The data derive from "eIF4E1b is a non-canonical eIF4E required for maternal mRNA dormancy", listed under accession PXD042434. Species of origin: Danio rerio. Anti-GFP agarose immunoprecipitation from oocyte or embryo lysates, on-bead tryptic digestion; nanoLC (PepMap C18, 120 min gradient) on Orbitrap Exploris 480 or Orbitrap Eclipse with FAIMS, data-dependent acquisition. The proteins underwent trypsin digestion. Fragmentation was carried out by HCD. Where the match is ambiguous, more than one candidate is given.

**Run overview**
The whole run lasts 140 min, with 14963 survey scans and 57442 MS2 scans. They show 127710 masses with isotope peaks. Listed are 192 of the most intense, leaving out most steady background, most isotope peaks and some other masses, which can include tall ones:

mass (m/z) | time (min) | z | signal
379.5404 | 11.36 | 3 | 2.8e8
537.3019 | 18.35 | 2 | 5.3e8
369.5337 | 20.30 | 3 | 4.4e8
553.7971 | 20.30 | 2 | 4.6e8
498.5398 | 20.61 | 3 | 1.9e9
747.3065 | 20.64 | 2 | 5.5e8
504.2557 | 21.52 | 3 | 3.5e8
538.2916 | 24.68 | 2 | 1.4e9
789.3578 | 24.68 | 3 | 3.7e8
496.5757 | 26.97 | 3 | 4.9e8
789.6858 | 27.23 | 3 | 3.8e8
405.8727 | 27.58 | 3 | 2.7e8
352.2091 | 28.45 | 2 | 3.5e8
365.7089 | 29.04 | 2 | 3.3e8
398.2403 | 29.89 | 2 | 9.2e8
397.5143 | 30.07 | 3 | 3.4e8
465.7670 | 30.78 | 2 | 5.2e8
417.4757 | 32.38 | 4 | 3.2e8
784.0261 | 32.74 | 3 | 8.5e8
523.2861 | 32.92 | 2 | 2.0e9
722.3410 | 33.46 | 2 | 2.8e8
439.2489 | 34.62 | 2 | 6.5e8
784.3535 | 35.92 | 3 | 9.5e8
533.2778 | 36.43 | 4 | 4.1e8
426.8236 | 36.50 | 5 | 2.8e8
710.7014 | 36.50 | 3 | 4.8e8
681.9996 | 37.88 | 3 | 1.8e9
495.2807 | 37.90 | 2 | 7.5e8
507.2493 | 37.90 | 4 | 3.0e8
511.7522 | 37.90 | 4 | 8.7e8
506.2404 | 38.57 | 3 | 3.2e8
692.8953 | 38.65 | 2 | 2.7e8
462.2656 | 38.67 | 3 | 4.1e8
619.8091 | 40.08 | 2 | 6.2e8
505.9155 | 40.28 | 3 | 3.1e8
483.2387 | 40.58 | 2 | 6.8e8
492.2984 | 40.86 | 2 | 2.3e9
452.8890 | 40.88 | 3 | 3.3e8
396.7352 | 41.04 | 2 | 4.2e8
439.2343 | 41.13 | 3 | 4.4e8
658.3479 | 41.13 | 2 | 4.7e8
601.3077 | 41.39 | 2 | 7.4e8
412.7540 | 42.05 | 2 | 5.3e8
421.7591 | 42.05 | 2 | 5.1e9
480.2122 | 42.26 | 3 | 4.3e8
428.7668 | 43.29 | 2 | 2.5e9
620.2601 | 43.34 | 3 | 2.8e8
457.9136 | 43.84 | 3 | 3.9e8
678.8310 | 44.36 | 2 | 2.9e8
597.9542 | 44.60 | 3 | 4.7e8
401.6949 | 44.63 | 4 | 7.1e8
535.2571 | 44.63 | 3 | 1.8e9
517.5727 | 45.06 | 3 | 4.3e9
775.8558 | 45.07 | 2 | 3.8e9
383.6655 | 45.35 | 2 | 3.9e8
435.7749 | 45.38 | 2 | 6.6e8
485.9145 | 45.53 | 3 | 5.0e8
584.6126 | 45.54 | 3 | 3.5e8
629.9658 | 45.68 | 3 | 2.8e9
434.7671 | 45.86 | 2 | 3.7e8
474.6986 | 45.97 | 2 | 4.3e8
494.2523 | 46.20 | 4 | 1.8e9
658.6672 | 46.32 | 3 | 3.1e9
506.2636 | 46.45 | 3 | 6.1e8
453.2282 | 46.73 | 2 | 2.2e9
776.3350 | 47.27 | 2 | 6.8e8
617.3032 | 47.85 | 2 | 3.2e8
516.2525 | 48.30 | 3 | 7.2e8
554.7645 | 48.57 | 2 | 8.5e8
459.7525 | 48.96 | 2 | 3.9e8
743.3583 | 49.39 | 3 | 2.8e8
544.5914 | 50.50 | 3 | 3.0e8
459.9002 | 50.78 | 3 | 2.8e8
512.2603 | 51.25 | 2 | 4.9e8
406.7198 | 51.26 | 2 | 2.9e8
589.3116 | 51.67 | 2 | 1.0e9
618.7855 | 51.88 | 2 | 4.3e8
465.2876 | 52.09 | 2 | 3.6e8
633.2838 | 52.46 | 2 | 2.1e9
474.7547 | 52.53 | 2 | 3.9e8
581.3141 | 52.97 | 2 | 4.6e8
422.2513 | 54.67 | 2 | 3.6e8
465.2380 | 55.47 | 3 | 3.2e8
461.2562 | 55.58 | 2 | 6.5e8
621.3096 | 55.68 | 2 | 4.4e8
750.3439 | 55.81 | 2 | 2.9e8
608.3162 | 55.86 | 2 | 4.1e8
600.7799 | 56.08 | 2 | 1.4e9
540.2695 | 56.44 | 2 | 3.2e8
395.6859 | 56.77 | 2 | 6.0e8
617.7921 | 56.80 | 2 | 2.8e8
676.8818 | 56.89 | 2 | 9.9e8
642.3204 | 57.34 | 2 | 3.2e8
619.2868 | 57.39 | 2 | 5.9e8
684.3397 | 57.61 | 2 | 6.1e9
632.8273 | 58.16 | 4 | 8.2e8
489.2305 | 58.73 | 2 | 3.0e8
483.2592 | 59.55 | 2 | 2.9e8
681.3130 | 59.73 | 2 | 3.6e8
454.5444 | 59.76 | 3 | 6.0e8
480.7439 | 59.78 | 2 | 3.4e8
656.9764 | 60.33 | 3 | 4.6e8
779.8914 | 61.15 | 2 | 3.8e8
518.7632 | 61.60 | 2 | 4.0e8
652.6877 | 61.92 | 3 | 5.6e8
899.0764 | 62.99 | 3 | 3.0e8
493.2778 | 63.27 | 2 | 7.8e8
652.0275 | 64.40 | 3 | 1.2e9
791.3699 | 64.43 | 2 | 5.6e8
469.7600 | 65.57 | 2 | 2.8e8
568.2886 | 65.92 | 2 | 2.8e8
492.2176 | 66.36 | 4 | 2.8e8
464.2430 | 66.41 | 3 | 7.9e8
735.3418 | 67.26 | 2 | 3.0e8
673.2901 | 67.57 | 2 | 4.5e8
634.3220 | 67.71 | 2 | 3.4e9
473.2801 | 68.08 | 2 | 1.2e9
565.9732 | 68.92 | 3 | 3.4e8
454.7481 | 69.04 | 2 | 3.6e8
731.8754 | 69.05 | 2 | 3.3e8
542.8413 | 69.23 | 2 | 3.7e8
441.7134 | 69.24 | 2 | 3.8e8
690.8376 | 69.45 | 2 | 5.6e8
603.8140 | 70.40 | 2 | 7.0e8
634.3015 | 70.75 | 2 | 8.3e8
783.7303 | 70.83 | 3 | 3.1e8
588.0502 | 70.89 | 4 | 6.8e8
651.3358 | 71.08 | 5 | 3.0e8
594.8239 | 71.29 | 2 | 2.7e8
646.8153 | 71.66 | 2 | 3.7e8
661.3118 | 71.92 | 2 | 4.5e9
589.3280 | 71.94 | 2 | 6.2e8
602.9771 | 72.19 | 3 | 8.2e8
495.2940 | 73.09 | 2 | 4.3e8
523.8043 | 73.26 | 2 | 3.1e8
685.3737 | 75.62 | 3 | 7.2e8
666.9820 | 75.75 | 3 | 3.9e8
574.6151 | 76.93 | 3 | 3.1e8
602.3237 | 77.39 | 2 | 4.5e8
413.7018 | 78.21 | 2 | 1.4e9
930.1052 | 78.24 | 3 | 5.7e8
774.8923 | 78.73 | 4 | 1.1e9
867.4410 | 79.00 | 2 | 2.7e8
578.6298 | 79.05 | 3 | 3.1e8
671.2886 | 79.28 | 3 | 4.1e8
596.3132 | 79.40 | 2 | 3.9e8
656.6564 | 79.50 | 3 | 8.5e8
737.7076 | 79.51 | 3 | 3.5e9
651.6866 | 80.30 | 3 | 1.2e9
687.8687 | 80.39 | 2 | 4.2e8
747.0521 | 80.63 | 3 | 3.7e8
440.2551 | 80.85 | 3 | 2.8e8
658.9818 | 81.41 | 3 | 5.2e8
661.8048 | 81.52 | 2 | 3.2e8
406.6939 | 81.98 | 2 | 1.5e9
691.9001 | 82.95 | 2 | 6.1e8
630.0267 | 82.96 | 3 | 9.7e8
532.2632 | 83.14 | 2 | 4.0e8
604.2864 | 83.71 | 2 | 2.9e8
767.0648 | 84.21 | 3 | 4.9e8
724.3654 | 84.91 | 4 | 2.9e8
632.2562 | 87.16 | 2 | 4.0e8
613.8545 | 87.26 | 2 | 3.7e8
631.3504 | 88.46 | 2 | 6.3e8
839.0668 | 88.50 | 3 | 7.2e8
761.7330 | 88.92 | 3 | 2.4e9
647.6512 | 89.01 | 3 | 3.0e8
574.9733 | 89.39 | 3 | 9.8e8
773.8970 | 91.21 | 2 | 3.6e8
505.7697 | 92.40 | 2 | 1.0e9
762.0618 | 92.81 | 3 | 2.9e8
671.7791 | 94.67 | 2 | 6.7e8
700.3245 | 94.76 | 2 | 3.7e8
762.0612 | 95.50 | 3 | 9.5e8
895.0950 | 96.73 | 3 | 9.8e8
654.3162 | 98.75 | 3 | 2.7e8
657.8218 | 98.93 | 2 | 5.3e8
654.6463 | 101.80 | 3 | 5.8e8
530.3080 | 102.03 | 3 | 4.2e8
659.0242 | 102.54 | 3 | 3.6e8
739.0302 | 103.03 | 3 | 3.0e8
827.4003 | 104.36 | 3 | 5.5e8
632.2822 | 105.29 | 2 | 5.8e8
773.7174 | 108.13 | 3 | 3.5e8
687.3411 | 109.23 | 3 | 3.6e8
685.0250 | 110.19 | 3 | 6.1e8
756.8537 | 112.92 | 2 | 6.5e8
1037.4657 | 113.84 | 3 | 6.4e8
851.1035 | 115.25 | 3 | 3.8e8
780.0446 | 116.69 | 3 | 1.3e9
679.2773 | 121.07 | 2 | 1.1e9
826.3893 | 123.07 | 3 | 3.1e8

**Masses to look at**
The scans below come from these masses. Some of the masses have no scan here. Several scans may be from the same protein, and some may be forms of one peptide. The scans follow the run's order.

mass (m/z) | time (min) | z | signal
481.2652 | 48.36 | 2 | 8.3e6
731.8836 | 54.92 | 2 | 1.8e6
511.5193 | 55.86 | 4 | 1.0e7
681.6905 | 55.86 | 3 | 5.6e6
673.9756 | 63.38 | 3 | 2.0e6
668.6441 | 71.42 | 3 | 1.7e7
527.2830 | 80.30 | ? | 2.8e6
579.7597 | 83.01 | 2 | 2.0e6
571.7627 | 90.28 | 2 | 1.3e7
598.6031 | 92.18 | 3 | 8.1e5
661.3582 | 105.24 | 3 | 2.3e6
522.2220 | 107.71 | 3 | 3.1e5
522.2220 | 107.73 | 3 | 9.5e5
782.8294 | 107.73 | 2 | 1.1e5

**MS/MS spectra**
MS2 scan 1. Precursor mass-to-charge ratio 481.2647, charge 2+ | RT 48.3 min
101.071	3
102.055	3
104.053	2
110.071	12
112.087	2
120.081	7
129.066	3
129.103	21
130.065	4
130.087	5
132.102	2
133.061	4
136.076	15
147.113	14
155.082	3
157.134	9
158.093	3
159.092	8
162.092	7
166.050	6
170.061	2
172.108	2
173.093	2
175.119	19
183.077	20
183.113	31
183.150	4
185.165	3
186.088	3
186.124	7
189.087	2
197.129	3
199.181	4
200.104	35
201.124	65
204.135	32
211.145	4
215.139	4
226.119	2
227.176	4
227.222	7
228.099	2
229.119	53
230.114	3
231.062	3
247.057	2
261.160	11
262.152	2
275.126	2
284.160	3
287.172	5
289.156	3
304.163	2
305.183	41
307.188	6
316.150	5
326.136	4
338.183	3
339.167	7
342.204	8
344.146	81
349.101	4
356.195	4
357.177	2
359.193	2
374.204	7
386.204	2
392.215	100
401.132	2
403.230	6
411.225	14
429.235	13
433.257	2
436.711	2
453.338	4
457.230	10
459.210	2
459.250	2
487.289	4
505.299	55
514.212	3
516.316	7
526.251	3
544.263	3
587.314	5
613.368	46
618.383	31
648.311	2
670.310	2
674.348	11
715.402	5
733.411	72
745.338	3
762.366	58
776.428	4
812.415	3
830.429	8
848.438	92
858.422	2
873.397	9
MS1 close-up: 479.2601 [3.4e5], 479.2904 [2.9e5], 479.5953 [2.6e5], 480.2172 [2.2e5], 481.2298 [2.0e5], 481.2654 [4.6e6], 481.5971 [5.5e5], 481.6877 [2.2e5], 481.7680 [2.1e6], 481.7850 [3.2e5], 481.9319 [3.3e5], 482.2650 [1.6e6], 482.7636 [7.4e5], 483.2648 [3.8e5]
Annotation: [(147.113, "y1 +K"), (204.135, "y2 +G"), (305.183, "y3 +T"), (392.215, "y4 +S"), (505.299, "y5 +I"), (618.383, "y6 +L"), (733.411, "y7 +D"), (848.438, "y8 +D"), (229.119, "b2 +LD"), (344.146, "b3 +D"), (457.230, "b4 +L"), (129.103, "y1-H2O"), (130.087, "y1-NH3"), (186.124, "y2-H2O"), (287.172, "y3-H2O"), (374.204, "y4-H2O"), (487.289, "y5-H2O"), (715.402, "y7-H2O"), (830.429, "y8-H2O"), (326.136, "b3-H2O"), (201.124, "a2"), (316.150, "a3"), (429.235, "a4"), (189.087, "internal-ST"), (199.181, "internal-LI-CO"), (227.176, "internal-LI"), (231.062, "internal-DD"), (342.204, "internal-DLI"), (359.193, "internal-ISTG")]
Call: LDDLISTGK (99%)
Source protein: ATP-dependent RNA helicase (ddx1, F1R2L8)

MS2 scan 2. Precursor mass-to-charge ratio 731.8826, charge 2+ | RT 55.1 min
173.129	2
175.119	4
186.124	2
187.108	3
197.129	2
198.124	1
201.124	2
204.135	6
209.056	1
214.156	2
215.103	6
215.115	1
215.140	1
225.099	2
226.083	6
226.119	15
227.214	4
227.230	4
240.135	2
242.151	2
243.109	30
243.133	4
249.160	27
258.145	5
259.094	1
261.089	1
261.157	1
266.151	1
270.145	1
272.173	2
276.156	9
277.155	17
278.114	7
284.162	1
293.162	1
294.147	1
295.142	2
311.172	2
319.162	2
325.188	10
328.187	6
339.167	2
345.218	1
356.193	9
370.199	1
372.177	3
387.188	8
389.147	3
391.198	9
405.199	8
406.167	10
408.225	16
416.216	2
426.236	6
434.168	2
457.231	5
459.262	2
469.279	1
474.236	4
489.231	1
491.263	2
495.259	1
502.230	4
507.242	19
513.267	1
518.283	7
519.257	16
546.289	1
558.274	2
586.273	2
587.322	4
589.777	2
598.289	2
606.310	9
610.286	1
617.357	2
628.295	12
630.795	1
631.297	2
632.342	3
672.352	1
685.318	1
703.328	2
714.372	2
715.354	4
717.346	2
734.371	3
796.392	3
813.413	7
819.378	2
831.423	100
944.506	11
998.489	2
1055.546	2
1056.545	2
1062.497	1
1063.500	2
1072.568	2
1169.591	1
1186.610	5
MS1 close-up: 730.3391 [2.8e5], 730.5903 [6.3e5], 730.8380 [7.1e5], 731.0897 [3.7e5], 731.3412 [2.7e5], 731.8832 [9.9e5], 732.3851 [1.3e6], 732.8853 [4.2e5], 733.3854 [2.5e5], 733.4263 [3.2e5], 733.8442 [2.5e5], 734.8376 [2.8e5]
Annotation: [(204.135, "y2 +GK"), (319.162, "y3 +D"), (507.242, "y5 +TS"), (606.310, "y6 +V"), (734.371, "y7 +Q"), (831.423, "y8 +P"), (416.216, "y8^2"), (944.506, "y9 +I"), (1072.568, "y10 +Q"), (1186.610, "y11 +N"), (277.155, "b2 +IY"), (391.198, "b3 +N"), (519.257, "b4 +Q"), (632.342, "b5 +I"), (186.124, "y2-H2O"), (187.108, "y2-NH3"), (489.231, "y5-H2O"), (717.346, "y7-NH3"), (813.413, "y8-H2O"), (1055.546, "y10-NH3"), (1169.591, "y11-NH3"), (502.230, "b4-NH3"), (249.160, "a2"), (491.263, "a4"), (173.129, "internal-VT-CO"), (198.124, "internal-PQ-CO"), (201.124, "internal-VT"), (214.156, "internal-QI-CO"), (215.115, "internal-NQ-CO"), (226.119, "internal-PQ"), (242.151, "internal-QI"), (243.109, "internal-NQ"), (278.114, "internal-YN"), (325.188, "internal-PQV"), (356.193, "internal-NQI"), (426.236, "internal-PQVT"), (513.267, "internal-PQVTS"), (628.295, "internal-PQVTSD"), (1056.545, "y10-NH3+i")]
Call: IYNQIPQVTSDGK (99%)
Source protein: ATP-dependent RNA helicase (ddx1, F1R2L8)

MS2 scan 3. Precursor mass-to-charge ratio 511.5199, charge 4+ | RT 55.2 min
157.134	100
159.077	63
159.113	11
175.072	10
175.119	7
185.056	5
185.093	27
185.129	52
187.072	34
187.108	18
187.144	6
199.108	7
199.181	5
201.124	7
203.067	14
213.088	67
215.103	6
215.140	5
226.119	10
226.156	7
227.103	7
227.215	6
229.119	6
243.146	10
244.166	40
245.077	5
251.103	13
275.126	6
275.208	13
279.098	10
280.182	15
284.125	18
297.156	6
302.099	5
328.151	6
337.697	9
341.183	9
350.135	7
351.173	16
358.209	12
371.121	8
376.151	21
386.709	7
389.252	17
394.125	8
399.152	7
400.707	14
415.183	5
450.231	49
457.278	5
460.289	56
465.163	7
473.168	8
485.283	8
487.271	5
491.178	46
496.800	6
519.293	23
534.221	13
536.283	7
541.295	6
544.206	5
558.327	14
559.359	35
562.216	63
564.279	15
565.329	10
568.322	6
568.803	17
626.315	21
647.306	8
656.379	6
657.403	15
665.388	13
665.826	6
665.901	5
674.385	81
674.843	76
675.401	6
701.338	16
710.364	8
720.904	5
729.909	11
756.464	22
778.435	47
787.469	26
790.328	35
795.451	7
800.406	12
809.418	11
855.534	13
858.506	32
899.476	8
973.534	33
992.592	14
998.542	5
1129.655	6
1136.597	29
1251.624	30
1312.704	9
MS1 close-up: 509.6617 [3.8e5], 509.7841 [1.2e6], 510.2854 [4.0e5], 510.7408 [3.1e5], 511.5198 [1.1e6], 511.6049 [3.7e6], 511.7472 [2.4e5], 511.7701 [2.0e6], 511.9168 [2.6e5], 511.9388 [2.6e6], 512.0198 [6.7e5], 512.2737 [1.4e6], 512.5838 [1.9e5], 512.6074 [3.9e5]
Annotation: [(244.166, "y2 +PK"), (358.209, "y3 +N"), (457.278, "y4 +V"), (558.327, "y5 +T"), (756.464, "y7 +VV"), (855.534, "y8 +V"), (992.592, "y9 +H"), (496.800, "y9^2"), (1129.655, "y10 +H"), (565.329, "y10^2"), (665.388, "y12^2 +TV"), (729.909, "y13^2 +E"), (778.435, "y14^2 +P"), (519.293, "y14^3"), (187.072, "b2 +GE"), (302.099, "b3 +D"), (226.156, "y2-H2O"), (341.183, "y3-NH3"), (541.295, "y5-NH3"), (656.379, "y12-H2O^2"), (720.904, "y13-H2O^2"), (371.121, "b4-H2O"), (159.077, "a2"), (328.151, "internal-PET"), (564.279, "internal-PETVH"), (701.338, "internal-PETVHH")]
Call: GEDSVPETVHHVVVTVNPK (99%)
Source protein: ATP-dependent RNA helicase (ddx1, F1R2L8)

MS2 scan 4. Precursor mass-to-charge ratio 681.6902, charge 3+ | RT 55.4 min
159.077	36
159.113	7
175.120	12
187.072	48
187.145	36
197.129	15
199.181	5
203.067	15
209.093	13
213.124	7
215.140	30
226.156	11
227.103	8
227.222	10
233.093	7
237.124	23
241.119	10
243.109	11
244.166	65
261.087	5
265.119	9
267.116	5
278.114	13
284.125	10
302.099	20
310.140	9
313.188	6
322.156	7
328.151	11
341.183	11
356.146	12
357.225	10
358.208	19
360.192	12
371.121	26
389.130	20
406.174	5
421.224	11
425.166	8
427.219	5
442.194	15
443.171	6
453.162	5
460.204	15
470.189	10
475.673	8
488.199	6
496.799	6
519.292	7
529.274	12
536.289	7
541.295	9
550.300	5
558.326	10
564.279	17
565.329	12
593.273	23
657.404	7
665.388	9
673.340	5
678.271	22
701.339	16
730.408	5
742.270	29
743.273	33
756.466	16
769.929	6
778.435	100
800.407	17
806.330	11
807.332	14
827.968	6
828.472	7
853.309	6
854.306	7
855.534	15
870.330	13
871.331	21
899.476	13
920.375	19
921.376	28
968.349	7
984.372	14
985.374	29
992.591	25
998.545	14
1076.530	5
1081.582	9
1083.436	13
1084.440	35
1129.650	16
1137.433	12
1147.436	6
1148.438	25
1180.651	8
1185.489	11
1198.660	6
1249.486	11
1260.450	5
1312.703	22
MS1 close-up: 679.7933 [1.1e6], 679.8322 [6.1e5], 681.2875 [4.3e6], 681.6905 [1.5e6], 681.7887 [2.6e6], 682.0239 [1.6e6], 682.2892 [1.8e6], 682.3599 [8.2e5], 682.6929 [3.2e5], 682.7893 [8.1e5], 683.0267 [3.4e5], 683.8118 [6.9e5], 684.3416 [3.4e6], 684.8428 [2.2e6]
The same neutral mass as scan 3, at another charge and at about the same time. Shared peaks include scan 3's y7, y8, y9, y9^2, y10, y10^2, y12^2 and y14^2.
Annotation: [(244.166, "y2 +PK"), (358.208, "y3 +N"), (558.326, "y5 +TV"), (756.466, "y7 +VV"), (855.534, "y8 +V"), (992.591, "y9 +H"), (496.799, "y9^2"), (1129.650, "y10 +H"), (565.329, "y10^2"), (665.388, "y12^2 +TV"), (778.435, "y14^2 +PE"), (827.968, "y15^2 +V"), (187.072, "b2 +GE"), (302.099, "b3 +D"), (389.130, "b4 +S"), (488.199, "b5 +V"), (226.156, "y2-H2O"), (341.183, "y3-NH3"), (541.295, "y5-NH3"), (769.929, "y14-NH3^2"), (371.121, "b4-H2O"), (470.189, "b5-H2O"), (159.077, "a2"), (460.204, "a5"), (310.140, "internal-PET-H2O"), (328.151, "internal-PET"), (427.219, "internal-VPET"), (564.279, "internal-PETVH"), (701.339, "internal-PETVHH"), (828.472, "y15^2+i")]
Call: GEDSVPETVHHVVVTVNPK (99%)
Source protein: ATP-dependent RNA helicase (ddx1, F1R2L8)

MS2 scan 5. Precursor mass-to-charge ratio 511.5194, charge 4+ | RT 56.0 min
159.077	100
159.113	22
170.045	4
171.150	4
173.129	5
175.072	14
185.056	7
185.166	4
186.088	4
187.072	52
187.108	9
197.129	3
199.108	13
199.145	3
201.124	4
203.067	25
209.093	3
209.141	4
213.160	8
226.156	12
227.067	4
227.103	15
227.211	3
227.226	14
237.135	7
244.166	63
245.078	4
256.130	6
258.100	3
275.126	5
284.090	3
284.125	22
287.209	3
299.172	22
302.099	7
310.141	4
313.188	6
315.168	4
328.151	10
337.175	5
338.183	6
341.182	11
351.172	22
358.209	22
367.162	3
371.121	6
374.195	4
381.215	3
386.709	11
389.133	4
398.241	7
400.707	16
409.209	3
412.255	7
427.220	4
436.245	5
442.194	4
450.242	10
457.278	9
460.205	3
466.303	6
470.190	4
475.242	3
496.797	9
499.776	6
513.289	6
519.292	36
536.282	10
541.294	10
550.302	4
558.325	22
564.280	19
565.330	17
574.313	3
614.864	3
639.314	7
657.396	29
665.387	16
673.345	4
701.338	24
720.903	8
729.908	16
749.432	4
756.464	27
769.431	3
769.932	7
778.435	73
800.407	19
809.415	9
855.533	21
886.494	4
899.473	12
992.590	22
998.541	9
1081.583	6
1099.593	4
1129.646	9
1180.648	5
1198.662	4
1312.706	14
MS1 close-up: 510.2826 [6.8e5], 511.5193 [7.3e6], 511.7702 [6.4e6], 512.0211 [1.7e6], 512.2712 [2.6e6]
Same neutral mass as scan 4, at another charge. Recurring here: scan 4's y7, y8, y9, y9^2, y10, y10^2, y12^2 and y14^2.
Annotation: [(244.166, "y2 +PK"), (358.209, "y3 +N"), (457.278, "y4 +V"), (558.325, "y5 +T"), (657.396, "y6 +V"), (756.464, "y7 +V"), (855.533, "y8 +V"), (992.590, "y9 +H"), (496.797, "y9^2"), (1129.646, "y10 +H"), (565.330, "y10^2"), (614.864, "y11^2 +V"), (665.387, "y12^2 +T"), (729.908, "y13^2 +E"), (778.435, "y14^2 +P"), (519.292, "y14^3"), (436.245, "y16^4 +SV"), (187.072, "b2 +GE"), (302.099, "b3 +D"), (389.133, "b4 +S"), (226.156, "y2-H2O"), (341.182, "y3-NH3"), (541.294, "y5-NH3"), (720.903, "y13-H2O^2"), (769.431, "y14-H2O^2"), (284.090, "b3-H2O"), (371.121, "b4-H2O"), (470.190, "b5-H2O"), (159.077, "a2"), (159.113, "internal-SV-CO"), (171.150, "internal-VV-CO"), (173.129, "internal-TV-CO"), (175.072, "internal-DS-CO"), (185.056, "internal-DS-H2O"), (187.108, "internal-SV"), (197.129, "internal-VP"), (199.108, "internal-PE-CO"), (199.145, "internal-VV"), (201.124, "internal-TV"), (203.067, "internal-DS"), (209.093, "internal-PE-H2O"), (209.141, "internal-VH-CO"), (227.067, "internal-ED-H2O"), (227.103, "internal-PE"), (237.135, "internal-VH"), (245.078, "internal-ED"), (275.126, "internal-HH"), (310.141, "internal-PET-H2O"), (315.168, "internal-TVN"), (328.151, "internal-PET"), (338.183, "internal-TVH"), (374.195, "internal-VHH"), (427.220, "internal-VPET"), (475.242, "internal-TVHH"), (564.280, "internal-PETVH"), (701.338, "internal-PETVHH")]
Call: GEDSVPETVHHVVVTVNPK (99%)
Source protein: ATP-dependent RNA helicase (ddx1, F1R2L8)

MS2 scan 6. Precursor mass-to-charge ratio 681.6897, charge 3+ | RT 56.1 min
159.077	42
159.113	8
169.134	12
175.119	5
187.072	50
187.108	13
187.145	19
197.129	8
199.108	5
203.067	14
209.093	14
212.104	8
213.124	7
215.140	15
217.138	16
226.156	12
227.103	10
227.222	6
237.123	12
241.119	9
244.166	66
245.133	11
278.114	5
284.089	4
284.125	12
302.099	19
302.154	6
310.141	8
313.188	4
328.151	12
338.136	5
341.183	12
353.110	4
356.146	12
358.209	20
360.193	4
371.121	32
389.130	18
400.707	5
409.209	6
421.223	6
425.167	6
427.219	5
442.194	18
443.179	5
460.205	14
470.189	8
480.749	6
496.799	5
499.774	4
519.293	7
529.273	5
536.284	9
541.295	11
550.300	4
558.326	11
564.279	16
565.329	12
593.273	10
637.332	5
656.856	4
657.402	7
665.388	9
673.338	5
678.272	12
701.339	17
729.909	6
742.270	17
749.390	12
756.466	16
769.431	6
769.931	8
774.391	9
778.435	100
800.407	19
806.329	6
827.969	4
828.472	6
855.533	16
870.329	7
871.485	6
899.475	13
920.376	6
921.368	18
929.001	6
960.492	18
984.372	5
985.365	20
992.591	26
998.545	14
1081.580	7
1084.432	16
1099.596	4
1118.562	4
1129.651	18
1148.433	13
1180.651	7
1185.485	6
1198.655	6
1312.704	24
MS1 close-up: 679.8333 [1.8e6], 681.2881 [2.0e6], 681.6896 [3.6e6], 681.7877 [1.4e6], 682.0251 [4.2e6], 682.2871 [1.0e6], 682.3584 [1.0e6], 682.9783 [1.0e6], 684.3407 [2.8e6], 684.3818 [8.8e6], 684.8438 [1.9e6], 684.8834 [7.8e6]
Same neutral mass as scan 5, at another charge and at about the same time. Recurring here: scan 5's y8, y9, y9^2, y10, y10^2, y12^2, y13^2 and y14^2.
Annotation: [(244.166, "y2 +PK"), (358.209, "y3 +N"), (558.326, "y5 +TV"), (756.466, "y7 +VV"), (855.533, "y8 +V"), (992.591, "y9 +H"), (496.799, "y9^2"), (1129.651, "y10 +H"), (565.329, "y10^2"), (665.388, "y12^2 +TV"), (729.909, "y13^2 +E"), (778.435, "y14^2 +P"), (827.969, "y15^2 +V"), (871.485, "y16^2 +S"), (929.001, "y17^2 +D"), (187.072, "b2 +GE"), (302.099, "b3 +D"), (389.130, "b4 +S"), (226.156, "y2-H2O"), (341.183, "y3-NH3"), (541.295, "y5-NH3"), (769.431, "y14-H2O^2"), (284.089, "b3-H2O"), (371.121, "b4-H2O"), (470.189, "b5-H2O"), (159.077, "a2"), (159.113, "internal-SV-CO"), (169.134, "internal-VP-CO"), (187.108, "internal-SV"), (197.129, "internal-VP"), (199.108, "internal-PE-CO"), (203.067, "internal-DS"), (209.093, "internal-PE-H2O"), (212.104, "internal-NP"), (227.103, "internal-PE"), (310.141, "internal-PET-H2O"), (328.151, "internal-PET"), (427.219, "internal-VPET"), (564.279, "internal-PETVH"), (701.339, "internal-PETVHH"), (769.931, "y14-H2O^2+i"), (828.472, "y15^2+i")]
Call: GEDSVPETVHHVVVTVNPK (99%)
Source protein: ATP-dependent RNA helicase (ddx1, F1R2L8)

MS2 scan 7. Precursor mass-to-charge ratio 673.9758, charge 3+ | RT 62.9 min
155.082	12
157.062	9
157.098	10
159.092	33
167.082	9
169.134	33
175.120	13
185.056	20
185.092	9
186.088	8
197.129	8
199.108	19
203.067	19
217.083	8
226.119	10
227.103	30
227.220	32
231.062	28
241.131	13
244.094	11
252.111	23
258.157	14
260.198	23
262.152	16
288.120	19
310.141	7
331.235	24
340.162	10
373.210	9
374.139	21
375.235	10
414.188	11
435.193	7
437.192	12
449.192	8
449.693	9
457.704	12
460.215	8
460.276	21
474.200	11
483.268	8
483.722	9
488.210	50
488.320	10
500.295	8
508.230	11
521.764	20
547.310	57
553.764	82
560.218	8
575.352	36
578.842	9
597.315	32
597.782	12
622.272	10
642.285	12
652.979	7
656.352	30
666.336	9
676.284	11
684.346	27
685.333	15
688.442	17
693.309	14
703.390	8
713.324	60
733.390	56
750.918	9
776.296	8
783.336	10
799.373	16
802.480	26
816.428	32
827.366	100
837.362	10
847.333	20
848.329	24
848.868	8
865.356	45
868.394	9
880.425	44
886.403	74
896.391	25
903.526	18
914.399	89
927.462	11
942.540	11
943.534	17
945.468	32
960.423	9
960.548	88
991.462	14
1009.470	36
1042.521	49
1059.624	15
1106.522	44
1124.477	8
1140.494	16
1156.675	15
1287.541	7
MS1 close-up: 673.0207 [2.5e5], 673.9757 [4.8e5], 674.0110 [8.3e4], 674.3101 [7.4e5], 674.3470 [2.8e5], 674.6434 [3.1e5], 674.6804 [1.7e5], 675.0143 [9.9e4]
Annotation: [(260.198, "y2 +IK"), (331.235, "y3 +A"), (460.276, "y4 +E"), (547.310, "y5 +S"), (733.390, "y6 +W"), (880.425, "y7 +M[+15.9949]"), (1009.470, "y8 +E"), (1106.522, "y9 +P"), (553.764, "y9^2"), (231.062, "b2 +DD"), (488.210, "b4 +TR"), (642.285, "b6 +PG"), (713.324, "b7 +A"), (827.366, "b8 +N"), (414.188, "b8^2"), (914.399, "b9 +S"), (457.704, "b9^2"), (1140.494, "b11 +PE"), (1287.541, "b12 +M[+15.9949]"), (816.428, "y7-CH4SO"), (945.468, "y8-CH4SO"), (991.462, "y8-H2O"), (1042.521, "y9-CH4SO"), (521.764, "y9-CH4SO^2"), (896.391, "b9-H2O"), (449.192, "b9-NH3^2"), (203.067, "a2"), (460.215, "a4"), (685.333, "a7"), (799.373, "a8"), (886.403, "a9"), (226.119, "internal-PGA"), (288.120, "internal-SEA"), (340.162, "internal-PGAN"), (374.139, "internal-PEM[+15.9949]"), (474.200, "internal-WSEA"), (560.218, "internal-PEM[+15.9949]W"), (776.296, "internal-PEM[+15.9949]WSE"), (159.092, "immonium W"), (449.693, "b9-NH3^2+i")]
Call: DDTRPGANSPEM[+15.9949]WSEAIK (99%)
Source protein: ATP-dependent RNA helicase (ddx1, F1R2L8)

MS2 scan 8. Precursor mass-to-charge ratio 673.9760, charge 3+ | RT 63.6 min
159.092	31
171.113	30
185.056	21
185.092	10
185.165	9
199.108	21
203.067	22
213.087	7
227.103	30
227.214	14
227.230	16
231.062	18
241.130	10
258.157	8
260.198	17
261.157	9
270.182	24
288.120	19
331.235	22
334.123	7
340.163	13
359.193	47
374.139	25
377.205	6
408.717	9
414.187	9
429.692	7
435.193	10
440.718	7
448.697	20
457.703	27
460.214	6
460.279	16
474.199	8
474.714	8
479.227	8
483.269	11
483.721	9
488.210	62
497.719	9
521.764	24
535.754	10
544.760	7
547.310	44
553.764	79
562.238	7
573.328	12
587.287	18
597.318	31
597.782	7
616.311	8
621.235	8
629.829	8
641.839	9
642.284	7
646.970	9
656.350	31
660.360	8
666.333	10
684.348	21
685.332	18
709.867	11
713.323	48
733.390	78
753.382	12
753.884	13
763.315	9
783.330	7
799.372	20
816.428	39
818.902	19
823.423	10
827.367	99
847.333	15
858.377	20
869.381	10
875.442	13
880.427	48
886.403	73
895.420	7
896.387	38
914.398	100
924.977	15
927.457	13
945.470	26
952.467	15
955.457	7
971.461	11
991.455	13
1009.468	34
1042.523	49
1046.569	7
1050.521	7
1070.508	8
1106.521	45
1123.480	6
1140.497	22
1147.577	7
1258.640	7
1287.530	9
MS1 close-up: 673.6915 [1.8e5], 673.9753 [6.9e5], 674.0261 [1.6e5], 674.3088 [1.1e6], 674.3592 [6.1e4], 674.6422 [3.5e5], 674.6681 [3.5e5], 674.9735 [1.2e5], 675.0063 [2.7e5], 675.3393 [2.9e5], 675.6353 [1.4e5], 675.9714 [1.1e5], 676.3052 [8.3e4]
The same precursor as scan 7. The peaks in common include that scan's y3, y4, y5, y6, y7, y8, y9 and y9^2.
Annotation: [(260.198, "y2 +IK"), (331.235, "y3 +A"), (460.279, "y4 +E"), (547.310, "y5 +S"), (733.390, "y6 +W"), (880.427, "y7 +M[+15.9949]"), (440.718, "y7^2"), (1009.468, "y8 +E"), (1106.521, "y9 +P"), (553.764, "y9^2"), (231.062, "b2 +DD"), (488.210, "b4 +TR"), (642.284, "b6 +PG"), (713.323, "b7 +A"), (827.367, "b8 +N"), (414.187, "b8^2"), (914.398, "b9 +S"), (457.703, "b9^2"), (1140.497, "b11 +PE"), (1287.530, "b12 +M[+15.9949]"), (816.428, "y7-CH4SO"), (408.717, "y7-CH4SO^2"), (945.470, "y8-CH4SO"), (991.455, "y8-H2O"), (1042.523, "y9-CH4SO"), (521.764, "y9-CH4SO^2"), (544.760, "y9-H2O^2"), (896.387, "b9-H2O"), (448.697, "b9-H2O^2"), (497.719, "b10-NH3^2"), (562.238, "b11-NH3^2"), (203.067, "a2"), (460.214, "a4"), (685.332, "a7"), (799.372, "a8"), (886.403, "a9"), (185.092, "internal-SP"), (199.108, "internal-PE-CO"), (227.103, "internal-PE"), (258.157, "internal-TR"), (288.120, "internal-SEA"), (334.123, "internal-M[+15.9949]W"), (340.163, "internal-PGAN"), (374.139, "internal-PEM[+15.9949]"), (474.199, "internal-WSEA"), (159.092, "immonium W")]
Call: DDTRPGANSPEM[+15.9949]WSEAIK (99%)
Source protein: ATP-dependent RNA helicase (ddx1, F1R2L8)

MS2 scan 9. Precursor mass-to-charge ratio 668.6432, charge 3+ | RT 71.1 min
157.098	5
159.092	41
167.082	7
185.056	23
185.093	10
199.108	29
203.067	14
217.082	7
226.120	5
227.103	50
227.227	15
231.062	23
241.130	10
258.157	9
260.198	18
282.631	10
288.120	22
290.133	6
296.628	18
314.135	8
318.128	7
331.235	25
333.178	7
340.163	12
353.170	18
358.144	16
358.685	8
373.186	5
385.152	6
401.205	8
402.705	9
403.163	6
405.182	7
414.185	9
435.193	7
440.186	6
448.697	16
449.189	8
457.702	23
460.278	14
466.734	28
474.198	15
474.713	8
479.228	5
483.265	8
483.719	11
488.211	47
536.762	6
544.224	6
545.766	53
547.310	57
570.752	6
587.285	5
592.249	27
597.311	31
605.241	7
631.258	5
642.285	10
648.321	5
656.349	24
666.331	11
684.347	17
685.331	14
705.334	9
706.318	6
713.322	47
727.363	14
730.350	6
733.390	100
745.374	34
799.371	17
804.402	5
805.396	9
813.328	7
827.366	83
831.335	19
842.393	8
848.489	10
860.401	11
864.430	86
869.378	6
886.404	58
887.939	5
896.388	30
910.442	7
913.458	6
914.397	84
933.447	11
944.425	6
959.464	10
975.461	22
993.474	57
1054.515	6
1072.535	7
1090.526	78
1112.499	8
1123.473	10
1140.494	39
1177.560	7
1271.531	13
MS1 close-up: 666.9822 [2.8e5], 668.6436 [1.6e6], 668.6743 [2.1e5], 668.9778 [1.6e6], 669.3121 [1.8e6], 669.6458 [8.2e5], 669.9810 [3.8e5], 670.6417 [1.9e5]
Against scan 7, this peptide measures about 16.00 Da lighter. The peaks in common include that scan's b9, b9^2, b11, y2, y3, y4, y5 and y6. Moved by the same mass, divided by the ion's charge: that scan's b12 to 1271.531, y7 to 864.430, y8 to 993.474, y9 to 1090.526, y9^2 to 545.766.
Annotation: [(260.198, "y2 +IK"), (331.235, "y3 +A"), (460.278, "y4 +E"), (547.310, "y5 +S"), (733.390, "y6 +W"), (864.430, "y7 +M"), (993.474, "y8 +E"), (1090.526, "y9 +P"), (545.766, "y9^2"), (1177.560, "y10 +S"), (231.062, "b2 +DD"), (488.211, "b4 +TR"), (642.285, "b6 +PG"), (713.322, "b7 +A"), (827.366, "b8 +N"), (414.185, "b8^2"), (914.397, "b9 +S"), (457.702, "b9^2"), (1140.494, "b11 +PE"), (570.752, "b11^2"), (1271.531, "b12 +M"), (358.685, "y6-NH3^2"), (975.461, "y8-H2O"), (536.762, "y9-H2O^2"), (405.182, "b8-H2O^2"), (896.388, "b9-H2O"), (448.697, "b9-H2O^2"), (449.189, "b9-NH3^2"), (1123.473, "b11-NH3"), (203.067, "a2"), (685.331, "a7"), (799.371, "a8"), (886.404, "a9"), (1112.499, "a11"), (157.098, "internal-SP-CO"), (167.082, "internal-SP-H2O"), (185.093, "internal-SP"), (199.108, "internal-PE-CO"), (217.082, "internal-DT"), (226.120, "internal-PGA"), (227.103, "internal-PE"), (258.157, "internal-TR"), (288.120, "internal-SEA"), (290.133, "internal-MW-CO"), (314.135, "internal-SPE"), (318.128, "internal-MW"), (340.163, "internal-PGAN"), (358.144, "internal-PEM"), (373.186, "internal-DTR"), (385.152, "internal-WSE-H2O"), (401.205, "internal-SEAI"), (403.163, "internal-WSE"), (474.198, "internal-WSEA"), (544.224, "internal-PEMW"), (631.258, "internal-PEMWS"), (159.092, "immonium W")]
Call: DDTRPGANSPEMWSEAIK (99%)
Source protein: ATP-dependent RNA helicase (ddx1, F1R2L8)

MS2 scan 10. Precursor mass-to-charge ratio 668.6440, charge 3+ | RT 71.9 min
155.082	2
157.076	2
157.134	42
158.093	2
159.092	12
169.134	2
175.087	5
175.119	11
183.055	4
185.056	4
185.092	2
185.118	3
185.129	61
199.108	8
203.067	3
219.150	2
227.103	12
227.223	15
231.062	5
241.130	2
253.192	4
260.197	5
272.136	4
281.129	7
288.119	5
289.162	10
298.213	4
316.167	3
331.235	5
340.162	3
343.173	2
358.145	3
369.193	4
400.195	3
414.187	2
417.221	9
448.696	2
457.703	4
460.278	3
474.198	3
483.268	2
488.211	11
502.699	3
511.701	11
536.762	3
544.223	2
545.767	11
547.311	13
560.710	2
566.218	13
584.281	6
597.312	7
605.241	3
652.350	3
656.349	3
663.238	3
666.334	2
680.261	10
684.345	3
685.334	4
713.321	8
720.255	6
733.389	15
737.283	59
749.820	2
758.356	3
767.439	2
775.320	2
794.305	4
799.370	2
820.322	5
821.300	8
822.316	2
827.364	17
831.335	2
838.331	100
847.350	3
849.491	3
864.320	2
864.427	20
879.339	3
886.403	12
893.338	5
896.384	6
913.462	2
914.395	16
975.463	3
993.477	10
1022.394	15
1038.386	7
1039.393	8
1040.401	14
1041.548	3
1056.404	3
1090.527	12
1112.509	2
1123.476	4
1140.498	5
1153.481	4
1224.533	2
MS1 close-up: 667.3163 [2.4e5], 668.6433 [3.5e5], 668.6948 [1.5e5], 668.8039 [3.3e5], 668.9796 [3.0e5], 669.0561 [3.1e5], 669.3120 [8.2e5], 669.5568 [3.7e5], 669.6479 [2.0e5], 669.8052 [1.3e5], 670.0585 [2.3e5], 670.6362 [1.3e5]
Same precursor as scan 9. Recurring here: scan 9's y3, y4, y5, y6, y7, y8, y9 and y9^2.
Annotation: [(260.197, "y2 +IK"), (331.235, "y3 +A"), (460.278, "y4 +E"), (547.311, "y5 +S"), (733.389, "y6 +W"), (864.427, "y7 +M"), (993.477, "y8 +E"), (1090.527, "y9 +P"), (545.767, "y9^2"), (231.062, "b2 +DD"), (488.211, "b4 +TR"), (713.321, "b7 +PGA"), (827.364, "b8 +N"), (414.187, "b8^2"), (914.395, "b9 +S"), (457.703, "b9^2"), (1140.498, "b11 +PE"), (975.463, "y8-H2O"), (536.762, "y9-H2O^2"), (896.384, "b9-H2O"), (448.696, "b9-H2O^2"), (1123.476, "b11-NH3"), (203.067, "a2"), (799.370, "a8"), (886.403, "a9"), (288.119, "internal-SEA"), (340.162, "internal-PGAN"), (358.145, "internal-PEM"), (474.198, "internal-WSEA"), (544.223, "internal-PEMW"), (159.092, "immonium W")]
Call: DDTRPGANSPEMWSEAIK (99%)
Source protein: ATP-dependent RNA helicase (ddx1, F1R2L8)

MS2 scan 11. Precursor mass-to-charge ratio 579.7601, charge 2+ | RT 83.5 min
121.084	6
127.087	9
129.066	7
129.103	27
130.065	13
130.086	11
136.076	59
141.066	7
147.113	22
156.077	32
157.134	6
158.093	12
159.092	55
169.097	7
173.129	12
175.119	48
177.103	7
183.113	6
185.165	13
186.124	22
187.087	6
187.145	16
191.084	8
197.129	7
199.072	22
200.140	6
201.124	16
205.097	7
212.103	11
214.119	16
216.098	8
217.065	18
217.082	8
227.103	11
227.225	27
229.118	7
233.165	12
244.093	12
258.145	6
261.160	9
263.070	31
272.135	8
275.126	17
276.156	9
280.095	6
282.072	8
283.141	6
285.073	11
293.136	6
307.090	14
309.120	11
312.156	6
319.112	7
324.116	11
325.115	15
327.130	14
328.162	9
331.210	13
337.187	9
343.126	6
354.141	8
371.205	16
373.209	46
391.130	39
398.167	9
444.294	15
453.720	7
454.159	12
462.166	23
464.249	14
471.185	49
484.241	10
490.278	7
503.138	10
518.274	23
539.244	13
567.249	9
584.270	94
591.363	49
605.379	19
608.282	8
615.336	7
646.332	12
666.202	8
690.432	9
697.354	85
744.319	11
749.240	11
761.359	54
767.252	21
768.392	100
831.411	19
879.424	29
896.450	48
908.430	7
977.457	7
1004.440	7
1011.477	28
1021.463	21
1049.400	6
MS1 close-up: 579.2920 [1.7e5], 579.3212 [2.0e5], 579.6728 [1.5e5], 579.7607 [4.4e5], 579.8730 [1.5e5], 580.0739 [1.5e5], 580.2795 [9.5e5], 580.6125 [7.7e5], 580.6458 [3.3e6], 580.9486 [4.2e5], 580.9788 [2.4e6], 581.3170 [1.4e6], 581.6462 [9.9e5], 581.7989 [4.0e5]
Annotation: [(175.119, "y1 +R"), (324.116, "y2 +C[+45.9877]"), (471.185, "y3 +F"), (584.270, "y4 +I"), (697.354, "y5 +I"), (768.392, "y6 +A"), (896.450, "y7 +Q"), (1011.477, "y8 +D"), (263.070, "b2 +M[+15.9949]D"), (391.130, "b3 +Q"), (462.166, "b4 +A"), (158.093, "y1-NH3"), (307.090, "y2-NH3"), (454.159, "y3-NH3"), (567.249, "y4-NH3"), (879.424, "y7-NH3"), (199.072, "b2-CH4SO"), (327.130, "b3-CH4SO"), (398.167, "b4-CH4SO")]
Call: M[+15.9949]DQAIIFC[+45.9877]R (90%)
Source protein: ATP-dependent RNA helicase (ddx1, F1R2L8)
Likely also present: RDVFQDFSELEPEK [z=3] - y1 147.113, b2 272.135, y2 276.156, b3 371.205, y3 373.209, b4 518.274, y5 615.336, b5 646.332, b6 761.359, y7 831.411, b7 908.430

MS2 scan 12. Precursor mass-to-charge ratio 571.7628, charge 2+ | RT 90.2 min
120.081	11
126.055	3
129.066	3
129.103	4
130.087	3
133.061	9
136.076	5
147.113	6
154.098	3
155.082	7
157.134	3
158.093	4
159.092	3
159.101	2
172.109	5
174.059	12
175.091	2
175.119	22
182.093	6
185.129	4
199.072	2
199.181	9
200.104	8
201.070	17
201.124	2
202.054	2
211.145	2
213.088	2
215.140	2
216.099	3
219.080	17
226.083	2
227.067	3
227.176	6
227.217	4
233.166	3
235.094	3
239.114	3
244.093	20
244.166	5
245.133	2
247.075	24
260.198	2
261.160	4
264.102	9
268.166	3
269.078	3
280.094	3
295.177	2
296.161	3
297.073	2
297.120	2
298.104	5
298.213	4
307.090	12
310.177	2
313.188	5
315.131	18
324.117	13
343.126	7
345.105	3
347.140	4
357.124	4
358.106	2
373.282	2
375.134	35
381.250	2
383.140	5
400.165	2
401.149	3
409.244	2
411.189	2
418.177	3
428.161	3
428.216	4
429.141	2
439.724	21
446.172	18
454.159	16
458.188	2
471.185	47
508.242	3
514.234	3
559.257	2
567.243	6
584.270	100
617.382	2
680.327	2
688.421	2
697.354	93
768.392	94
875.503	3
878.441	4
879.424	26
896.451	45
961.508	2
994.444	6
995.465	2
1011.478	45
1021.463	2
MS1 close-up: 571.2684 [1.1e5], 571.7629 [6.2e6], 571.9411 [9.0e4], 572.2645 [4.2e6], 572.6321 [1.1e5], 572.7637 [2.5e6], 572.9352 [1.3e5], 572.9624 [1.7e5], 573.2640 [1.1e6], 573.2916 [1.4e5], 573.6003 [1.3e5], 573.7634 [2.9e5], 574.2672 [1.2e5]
Against scan 11, this peptide measures about 15.99 Da lighter. Shared peaks include scan 11's y1, y2, y3, y4, y5, y6, y7 and y8. Moved by the same mass: scan 11's b2 to 247.075, b3 to 375.134, b4 to 446.172.
Annotation: [(175.119, "y1 +R"), (324.117, "y2 +C[+45.9877]"), (471.185, "y3 +F"), (584.270, "y4 +I"), (697.354, "y5 +I"), (768.392, "y6 +A"), (896.451, "y7 +Q"), (1011.478, "y8 +D"), (247.075, "b2 +MD"), (375.134, "b3 +Q"), (446.172, "b4 +A"), (559.257, "b5 +I"), (158.093, "y1-NH3"), (307.090, "y2-NH3"), (454.159, "y3-NH3"), (567.243, "y4-NH3"), (680.327, "y5-NH3"), (879.424, "y7-NH3"), (994.444, "y8-NH3"), (357.124, "b3-H2O"), (358.106, "b3-NH3"), (428.161, "b4-H2O"), (429.141, "b4-NH3"), (219.080, "a2"), (347.140, "a3"), (418.177, "a4"), (157.134, "internal-AI-CO"), (172.109, "internal-QA-CO"), (185.129, "internal-AI"), (199.181, "internal-II-CO"), (200.104, "internal-QA"), (216.099, "internal-DQ-CO"), (227.176, "internal-II"), (233.166, "internal-IF-CO"), (244.093, "internal-DQ"), (261.160, "internal-IF"), (269.078, "internal-FC[+45.9877]-CO"), (297.073, "internal-FC[+45.9877]"), (298.213, "internal-AII"), (313.188, "internal-QAI"), (315.131, "internal-DQA"), (428.216, "internal-DQAI"), (120.081, "immonium F")]
Call: MDQAIIFC[+45.9877]R (90%)
Source protein: ATP-dependent RNA helicase (ddx1, F1R2L8)

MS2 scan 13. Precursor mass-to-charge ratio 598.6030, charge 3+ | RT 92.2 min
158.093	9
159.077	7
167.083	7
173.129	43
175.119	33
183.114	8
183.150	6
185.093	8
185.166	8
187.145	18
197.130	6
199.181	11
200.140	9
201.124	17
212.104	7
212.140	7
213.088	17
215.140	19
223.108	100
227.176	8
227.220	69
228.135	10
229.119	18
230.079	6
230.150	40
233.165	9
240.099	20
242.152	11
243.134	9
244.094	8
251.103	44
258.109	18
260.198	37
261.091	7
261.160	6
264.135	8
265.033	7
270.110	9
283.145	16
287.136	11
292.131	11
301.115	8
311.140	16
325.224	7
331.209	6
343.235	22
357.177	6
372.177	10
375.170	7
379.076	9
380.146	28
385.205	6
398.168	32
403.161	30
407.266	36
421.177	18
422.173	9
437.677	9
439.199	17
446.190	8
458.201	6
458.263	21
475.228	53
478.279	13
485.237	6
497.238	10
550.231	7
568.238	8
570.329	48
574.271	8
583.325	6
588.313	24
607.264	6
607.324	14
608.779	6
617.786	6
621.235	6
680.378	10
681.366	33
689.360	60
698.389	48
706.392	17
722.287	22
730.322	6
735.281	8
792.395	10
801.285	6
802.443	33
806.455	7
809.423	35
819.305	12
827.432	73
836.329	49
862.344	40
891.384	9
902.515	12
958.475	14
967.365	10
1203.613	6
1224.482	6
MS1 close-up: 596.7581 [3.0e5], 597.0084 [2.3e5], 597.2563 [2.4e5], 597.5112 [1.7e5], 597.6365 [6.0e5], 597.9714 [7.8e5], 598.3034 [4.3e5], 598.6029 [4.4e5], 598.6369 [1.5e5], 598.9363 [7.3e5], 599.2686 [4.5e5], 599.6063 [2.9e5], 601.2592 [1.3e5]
Annotation: [(260.198, "y2 +IK"), (407.266, "y3 +F"), (570.329, "y4 +Y"), (698.389, "y5 +Q"), (827.432, "y6 +E"), (958.475, "y7 +M"), (230.150, "b2 +TK"), (343.235, "b3 +I"), (458.263, "b4 +D"), (607.264, "b5 +C[+45.9877]"), (722.287, "b6 +D"), (836.329, "b7 +N"), (967.365, "b8 +M"), (1224.482, "b10 +EQ"), (681.366, "y5-NH3"), (809.423, "y6-H2O"), (212.140, "b2-H2O"), (325.224, "b3-H2O"), (819.305, "b7-NH3"), (379.076, "internal-C[+45.9877]DN"), (439.199, "internal-QYF"), (568.238, "internal-EQYF")]
Call: TKIDC[+45.9877]DNMEQYFIK (90%)
Source protein: ATP-dependent RNA helicase (ddx1, F1R2L8)

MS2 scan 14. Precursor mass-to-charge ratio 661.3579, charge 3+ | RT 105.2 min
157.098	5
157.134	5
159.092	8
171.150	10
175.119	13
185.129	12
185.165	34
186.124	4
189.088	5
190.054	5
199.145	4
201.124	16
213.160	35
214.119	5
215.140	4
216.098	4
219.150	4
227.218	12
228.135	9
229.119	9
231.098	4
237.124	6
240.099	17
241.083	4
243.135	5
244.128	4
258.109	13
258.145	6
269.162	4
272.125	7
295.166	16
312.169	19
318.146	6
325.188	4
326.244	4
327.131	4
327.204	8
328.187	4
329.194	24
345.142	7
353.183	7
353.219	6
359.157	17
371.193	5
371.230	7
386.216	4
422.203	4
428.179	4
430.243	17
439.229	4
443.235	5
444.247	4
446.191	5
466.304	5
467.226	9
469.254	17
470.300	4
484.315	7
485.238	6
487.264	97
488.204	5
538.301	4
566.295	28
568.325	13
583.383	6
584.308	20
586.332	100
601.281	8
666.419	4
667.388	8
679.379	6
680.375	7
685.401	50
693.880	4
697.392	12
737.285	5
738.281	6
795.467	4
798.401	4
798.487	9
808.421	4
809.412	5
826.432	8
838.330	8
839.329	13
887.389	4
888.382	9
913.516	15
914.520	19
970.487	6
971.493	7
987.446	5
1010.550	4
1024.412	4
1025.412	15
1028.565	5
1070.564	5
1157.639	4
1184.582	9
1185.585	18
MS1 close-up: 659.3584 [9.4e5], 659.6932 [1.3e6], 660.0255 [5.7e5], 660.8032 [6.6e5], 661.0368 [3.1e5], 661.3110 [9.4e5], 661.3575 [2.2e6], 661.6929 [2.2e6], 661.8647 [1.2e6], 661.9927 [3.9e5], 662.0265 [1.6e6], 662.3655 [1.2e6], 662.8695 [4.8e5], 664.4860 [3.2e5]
Annotation: [(175.119, "y1 +R"), (329.194, "y3 +PG"), (430.243, "y4 +T"), (487.264, "y5 +G"), (586.332, "y6 +V"), (685.401, "y7 +V"), (798.487, "y8 +I"), (913.516, "y9 +D"), (258.109, "b2 +EQ"), (371.193, "b3 +L"), (485.238, "b4 +N"), (584.308, "b5 +V"), (697.392, "b6 +L"), (826.432, "b7 +E"), (970.487, "b9 +SG"), (1184.582, "b11 +VD"), (312.169, "y3-NH3"), (469.254, "y5-H2O"), (568.325, "y6-H2O"), (667.388, "y7-H2O"), (240.099, "b2-H2O"), (241.083, "b2-NH3"), (353.183, "b3-H2O"), (467.226, "b4-H2O"), (566.295, "b5-H2O"), (679.379, "b6-H2O"), (808.421, "b7-H2O"), (809.412, "b7-NH3"), (157.098, "internal-GV"), (171.150, "internal-VV-CO"), (185.165, "internal-VL-CO"), (186.124, "internal-NV-CO"), (199.145, "internal-VV"), (201.124, "internal-DI-CO"), (213.160, "internal-VL"), (214.119, "internal-NV"), (215.140, "internal-LE-CO"), (228.135, "internal-LN"), (229.119, "internal-DI"), (243.135, "internal-LE"), (244.128, "internal-SGV"), (258.145, "internal-VGT"), (272.125, "internal-GVD"), (327.204, "internal-LNV"), (328.187, "internal-VDI"), (359.157, "internal-SGVD"), (971.493, "b9+i")]
Call: EQLNVLESGVDIVVGTPGR (99%)
Source protein: ATP-dependent RNA helicase (ddx1, F1R2L8)

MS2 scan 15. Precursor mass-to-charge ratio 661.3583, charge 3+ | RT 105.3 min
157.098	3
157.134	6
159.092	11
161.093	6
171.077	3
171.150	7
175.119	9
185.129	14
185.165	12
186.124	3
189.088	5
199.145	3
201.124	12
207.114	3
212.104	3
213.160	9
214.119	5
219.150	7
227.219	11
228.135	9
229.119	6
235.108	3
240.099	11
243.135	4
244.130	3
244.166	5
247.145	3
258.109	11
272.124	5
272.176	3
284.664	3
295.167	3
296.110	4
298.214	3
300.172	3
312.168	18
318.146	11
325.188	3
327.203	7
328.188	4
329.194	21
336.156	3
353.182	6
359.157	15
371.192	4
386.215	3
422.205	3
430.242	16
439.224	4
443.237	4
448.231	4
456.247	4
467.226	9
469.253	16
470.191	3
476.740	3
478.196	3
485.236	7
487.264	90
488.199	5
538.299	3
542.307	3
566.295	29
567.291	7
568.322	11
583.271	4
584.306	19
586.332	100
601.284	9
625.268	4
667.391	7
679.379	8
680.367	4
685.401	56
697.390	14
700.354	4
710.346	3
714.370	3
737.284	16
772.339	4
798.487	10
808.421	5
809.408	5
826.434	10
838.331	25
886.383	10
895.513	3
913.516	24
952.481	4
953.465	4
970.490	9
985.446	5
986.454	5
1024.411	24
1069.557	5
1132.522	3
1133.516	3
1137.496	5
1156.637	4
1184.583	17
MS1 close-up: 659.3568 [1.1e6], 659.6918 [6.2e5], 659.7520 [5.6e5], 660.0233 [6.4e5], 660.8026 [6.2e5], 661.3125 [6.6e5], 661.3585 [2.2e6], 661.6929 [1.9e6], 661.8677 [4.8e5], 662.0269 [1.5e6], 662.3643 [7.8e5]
Same precursor as scan 14 and at about the same time. The peaks in common include that scan's y1, y3, y4, y5, y6, y7, y8 and y9.
Annotation: [(175.119, "y1 +R"), (329.194, "y3 +PG"), (430.242, "y4 +T"), (487.264, "y5 +G"), (586.332, "y6 +V"), (685.401, "y7 +V"), (798.487, "y8 +I"), (913.516, "y9 +D"), (1156.637, "y12 +SGV"), (258.109, "b2 +EQ"), (371.192, "b3 +L"), (485.236, "b4 +N"), (584.306, "b5 +V"), (697.390, "b6 +L"), (826.434, "b7 +E"), (970.490, "b9 +SG"), (1069.557, "b10 +V"), (1184.583, "b11 +D"), (312.168, "y3-NH3"), (207.114, "y4-NH3^2"), (469.253, "y5-H2O"), (568.322, "y6-H2O"), (284.664, "y6-H2O^2"), (667.391, "y7-H2O"), (240.099, "b2-H2O"), (353.182, "b3-H2O"), (467.226, "b4-H2O"), (566.295, "b5-H2O"), (679.379, "b6-H2O"), (680.367, "b6-NH3"), (808.421, "b7-H2O"), (809.408, "b7-NH3"), (952.481, "b9-H2O"), (953.465, "b9-NH3"), (157.098, "internal-GV"), (171.150, "internal-VV-CO"), (185.165, "internal-VL-CO"), (186.124, "internal-NV-CO"), (199.145, "internal-VV"), (201.124, "internal-DI-CO"), (213.160, "internal-VL"), (214.119, "internal-NV"), (228.135, "internal-LN"), (229.119, "internal-DI"), (243.135, "internal-LE"), (244.130, "internal-SGV"), (272.124, "internal-GVD"), (327.203, "internal-LNV"), (328.188, "internal-VDI"), (359.157, "internal-SGVD"), (456.247, "internal-NVLE")]
Call: EQLNVLESGVDIVVGTPGR (99%)
Source protein: ATP-dependent RNA helicase (ddx1, F1R2L8)

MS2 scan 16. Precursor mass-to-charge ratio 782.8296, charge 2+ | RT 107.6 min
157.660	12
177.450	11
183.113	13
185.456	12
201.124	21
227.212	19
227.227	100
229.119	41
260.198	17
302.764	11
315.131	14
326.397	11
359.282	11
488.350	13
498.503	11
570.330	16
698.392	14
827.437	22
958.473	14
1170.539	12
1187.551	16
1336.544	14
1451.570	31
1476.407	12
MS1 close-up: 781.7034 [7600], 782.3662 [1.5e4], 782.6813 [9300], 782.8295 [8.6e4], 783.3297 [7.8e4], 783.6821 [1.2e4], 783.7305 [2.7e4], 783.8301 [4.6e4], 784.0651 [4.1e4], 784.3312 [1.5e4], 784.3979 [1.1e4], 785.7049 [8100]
Against scan 13, this peptide measures about 229.14 Da lighter. The peaks in common include scan 13's y2, y4, y5, y6 and y7. Moved by the same mass: scan 13's b4 to 229.119 (b2 here).
Annotation: [(260.198, "y2 +IK"), (570.330, "y4 +YF"), (698.392, "y5 +Q"), (827.437, "y6 +E"), (958.473, "y7 +M"), (1187.551, "y9 +DN"), (1336.544, "y10 +C[+45.9877]"), (1451.570, "y11 +D"), (229.119, "b2 +ID"), (201.124, "a2")]
Call: IDC[+45.9877]DNMEQYFIK (90%)
Source protein: ATP-dependent RNA helicase (ddx1, F1R2L8)

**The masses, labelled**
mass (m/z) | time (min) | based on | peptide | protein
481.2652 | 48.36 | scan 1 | LDDLISTGK | ddx1
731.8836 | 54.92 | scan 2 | IYNQIPQVTSDGK | ddx1
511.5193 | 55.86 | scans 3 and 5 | GEDSVPETVHHVVVTVNPK | ddx1
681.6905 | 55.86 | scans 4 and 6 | GEDSVPETVHHVVVTVNPK | ddx1
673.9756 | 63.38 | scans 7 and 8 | DDTRPGANSPEM[+15.9949]WSEAIK | ddx1
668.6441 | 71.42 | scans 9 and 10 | DDTRPGANSPEMWSEAIK | ddx1
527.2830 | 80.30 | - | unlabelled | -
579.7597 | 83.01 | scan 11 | M[+15.9949]DQAIIFC[+45.9877]R | ddx1
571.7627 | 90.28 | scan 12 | MDQAIIFC[+45.9877]R | ddx1
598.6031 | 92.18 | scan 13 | TKIDC[+45.9877]DNMEQYFIK | ddx1
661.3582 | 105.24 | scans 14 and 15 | EQLNVLESGVDIVVGTPGR | ddx1
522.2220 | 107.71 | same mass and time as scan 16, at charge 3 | IDC[+45.9877]DNMEQYFIK | ddx1
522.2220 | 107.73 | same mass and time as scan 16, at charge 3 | IDC[+45.9877]DNMEQYFIK | ddx1
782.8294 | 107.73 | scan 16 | IDC[+45.9877]DNMEQYFIK | ddx1

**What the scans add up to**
- Scans 1, 2, 3, 4, 5, 6, 7, 8, 9, 10, 11, 12, 13, 14, 15 and 16: 8 peptides of ATP-dependent RNA helicase (ddx1, F1R2L8). These scans cover residues 331-358, 387-399, 433-451, 473-490 and 506-528 of its 740 residues.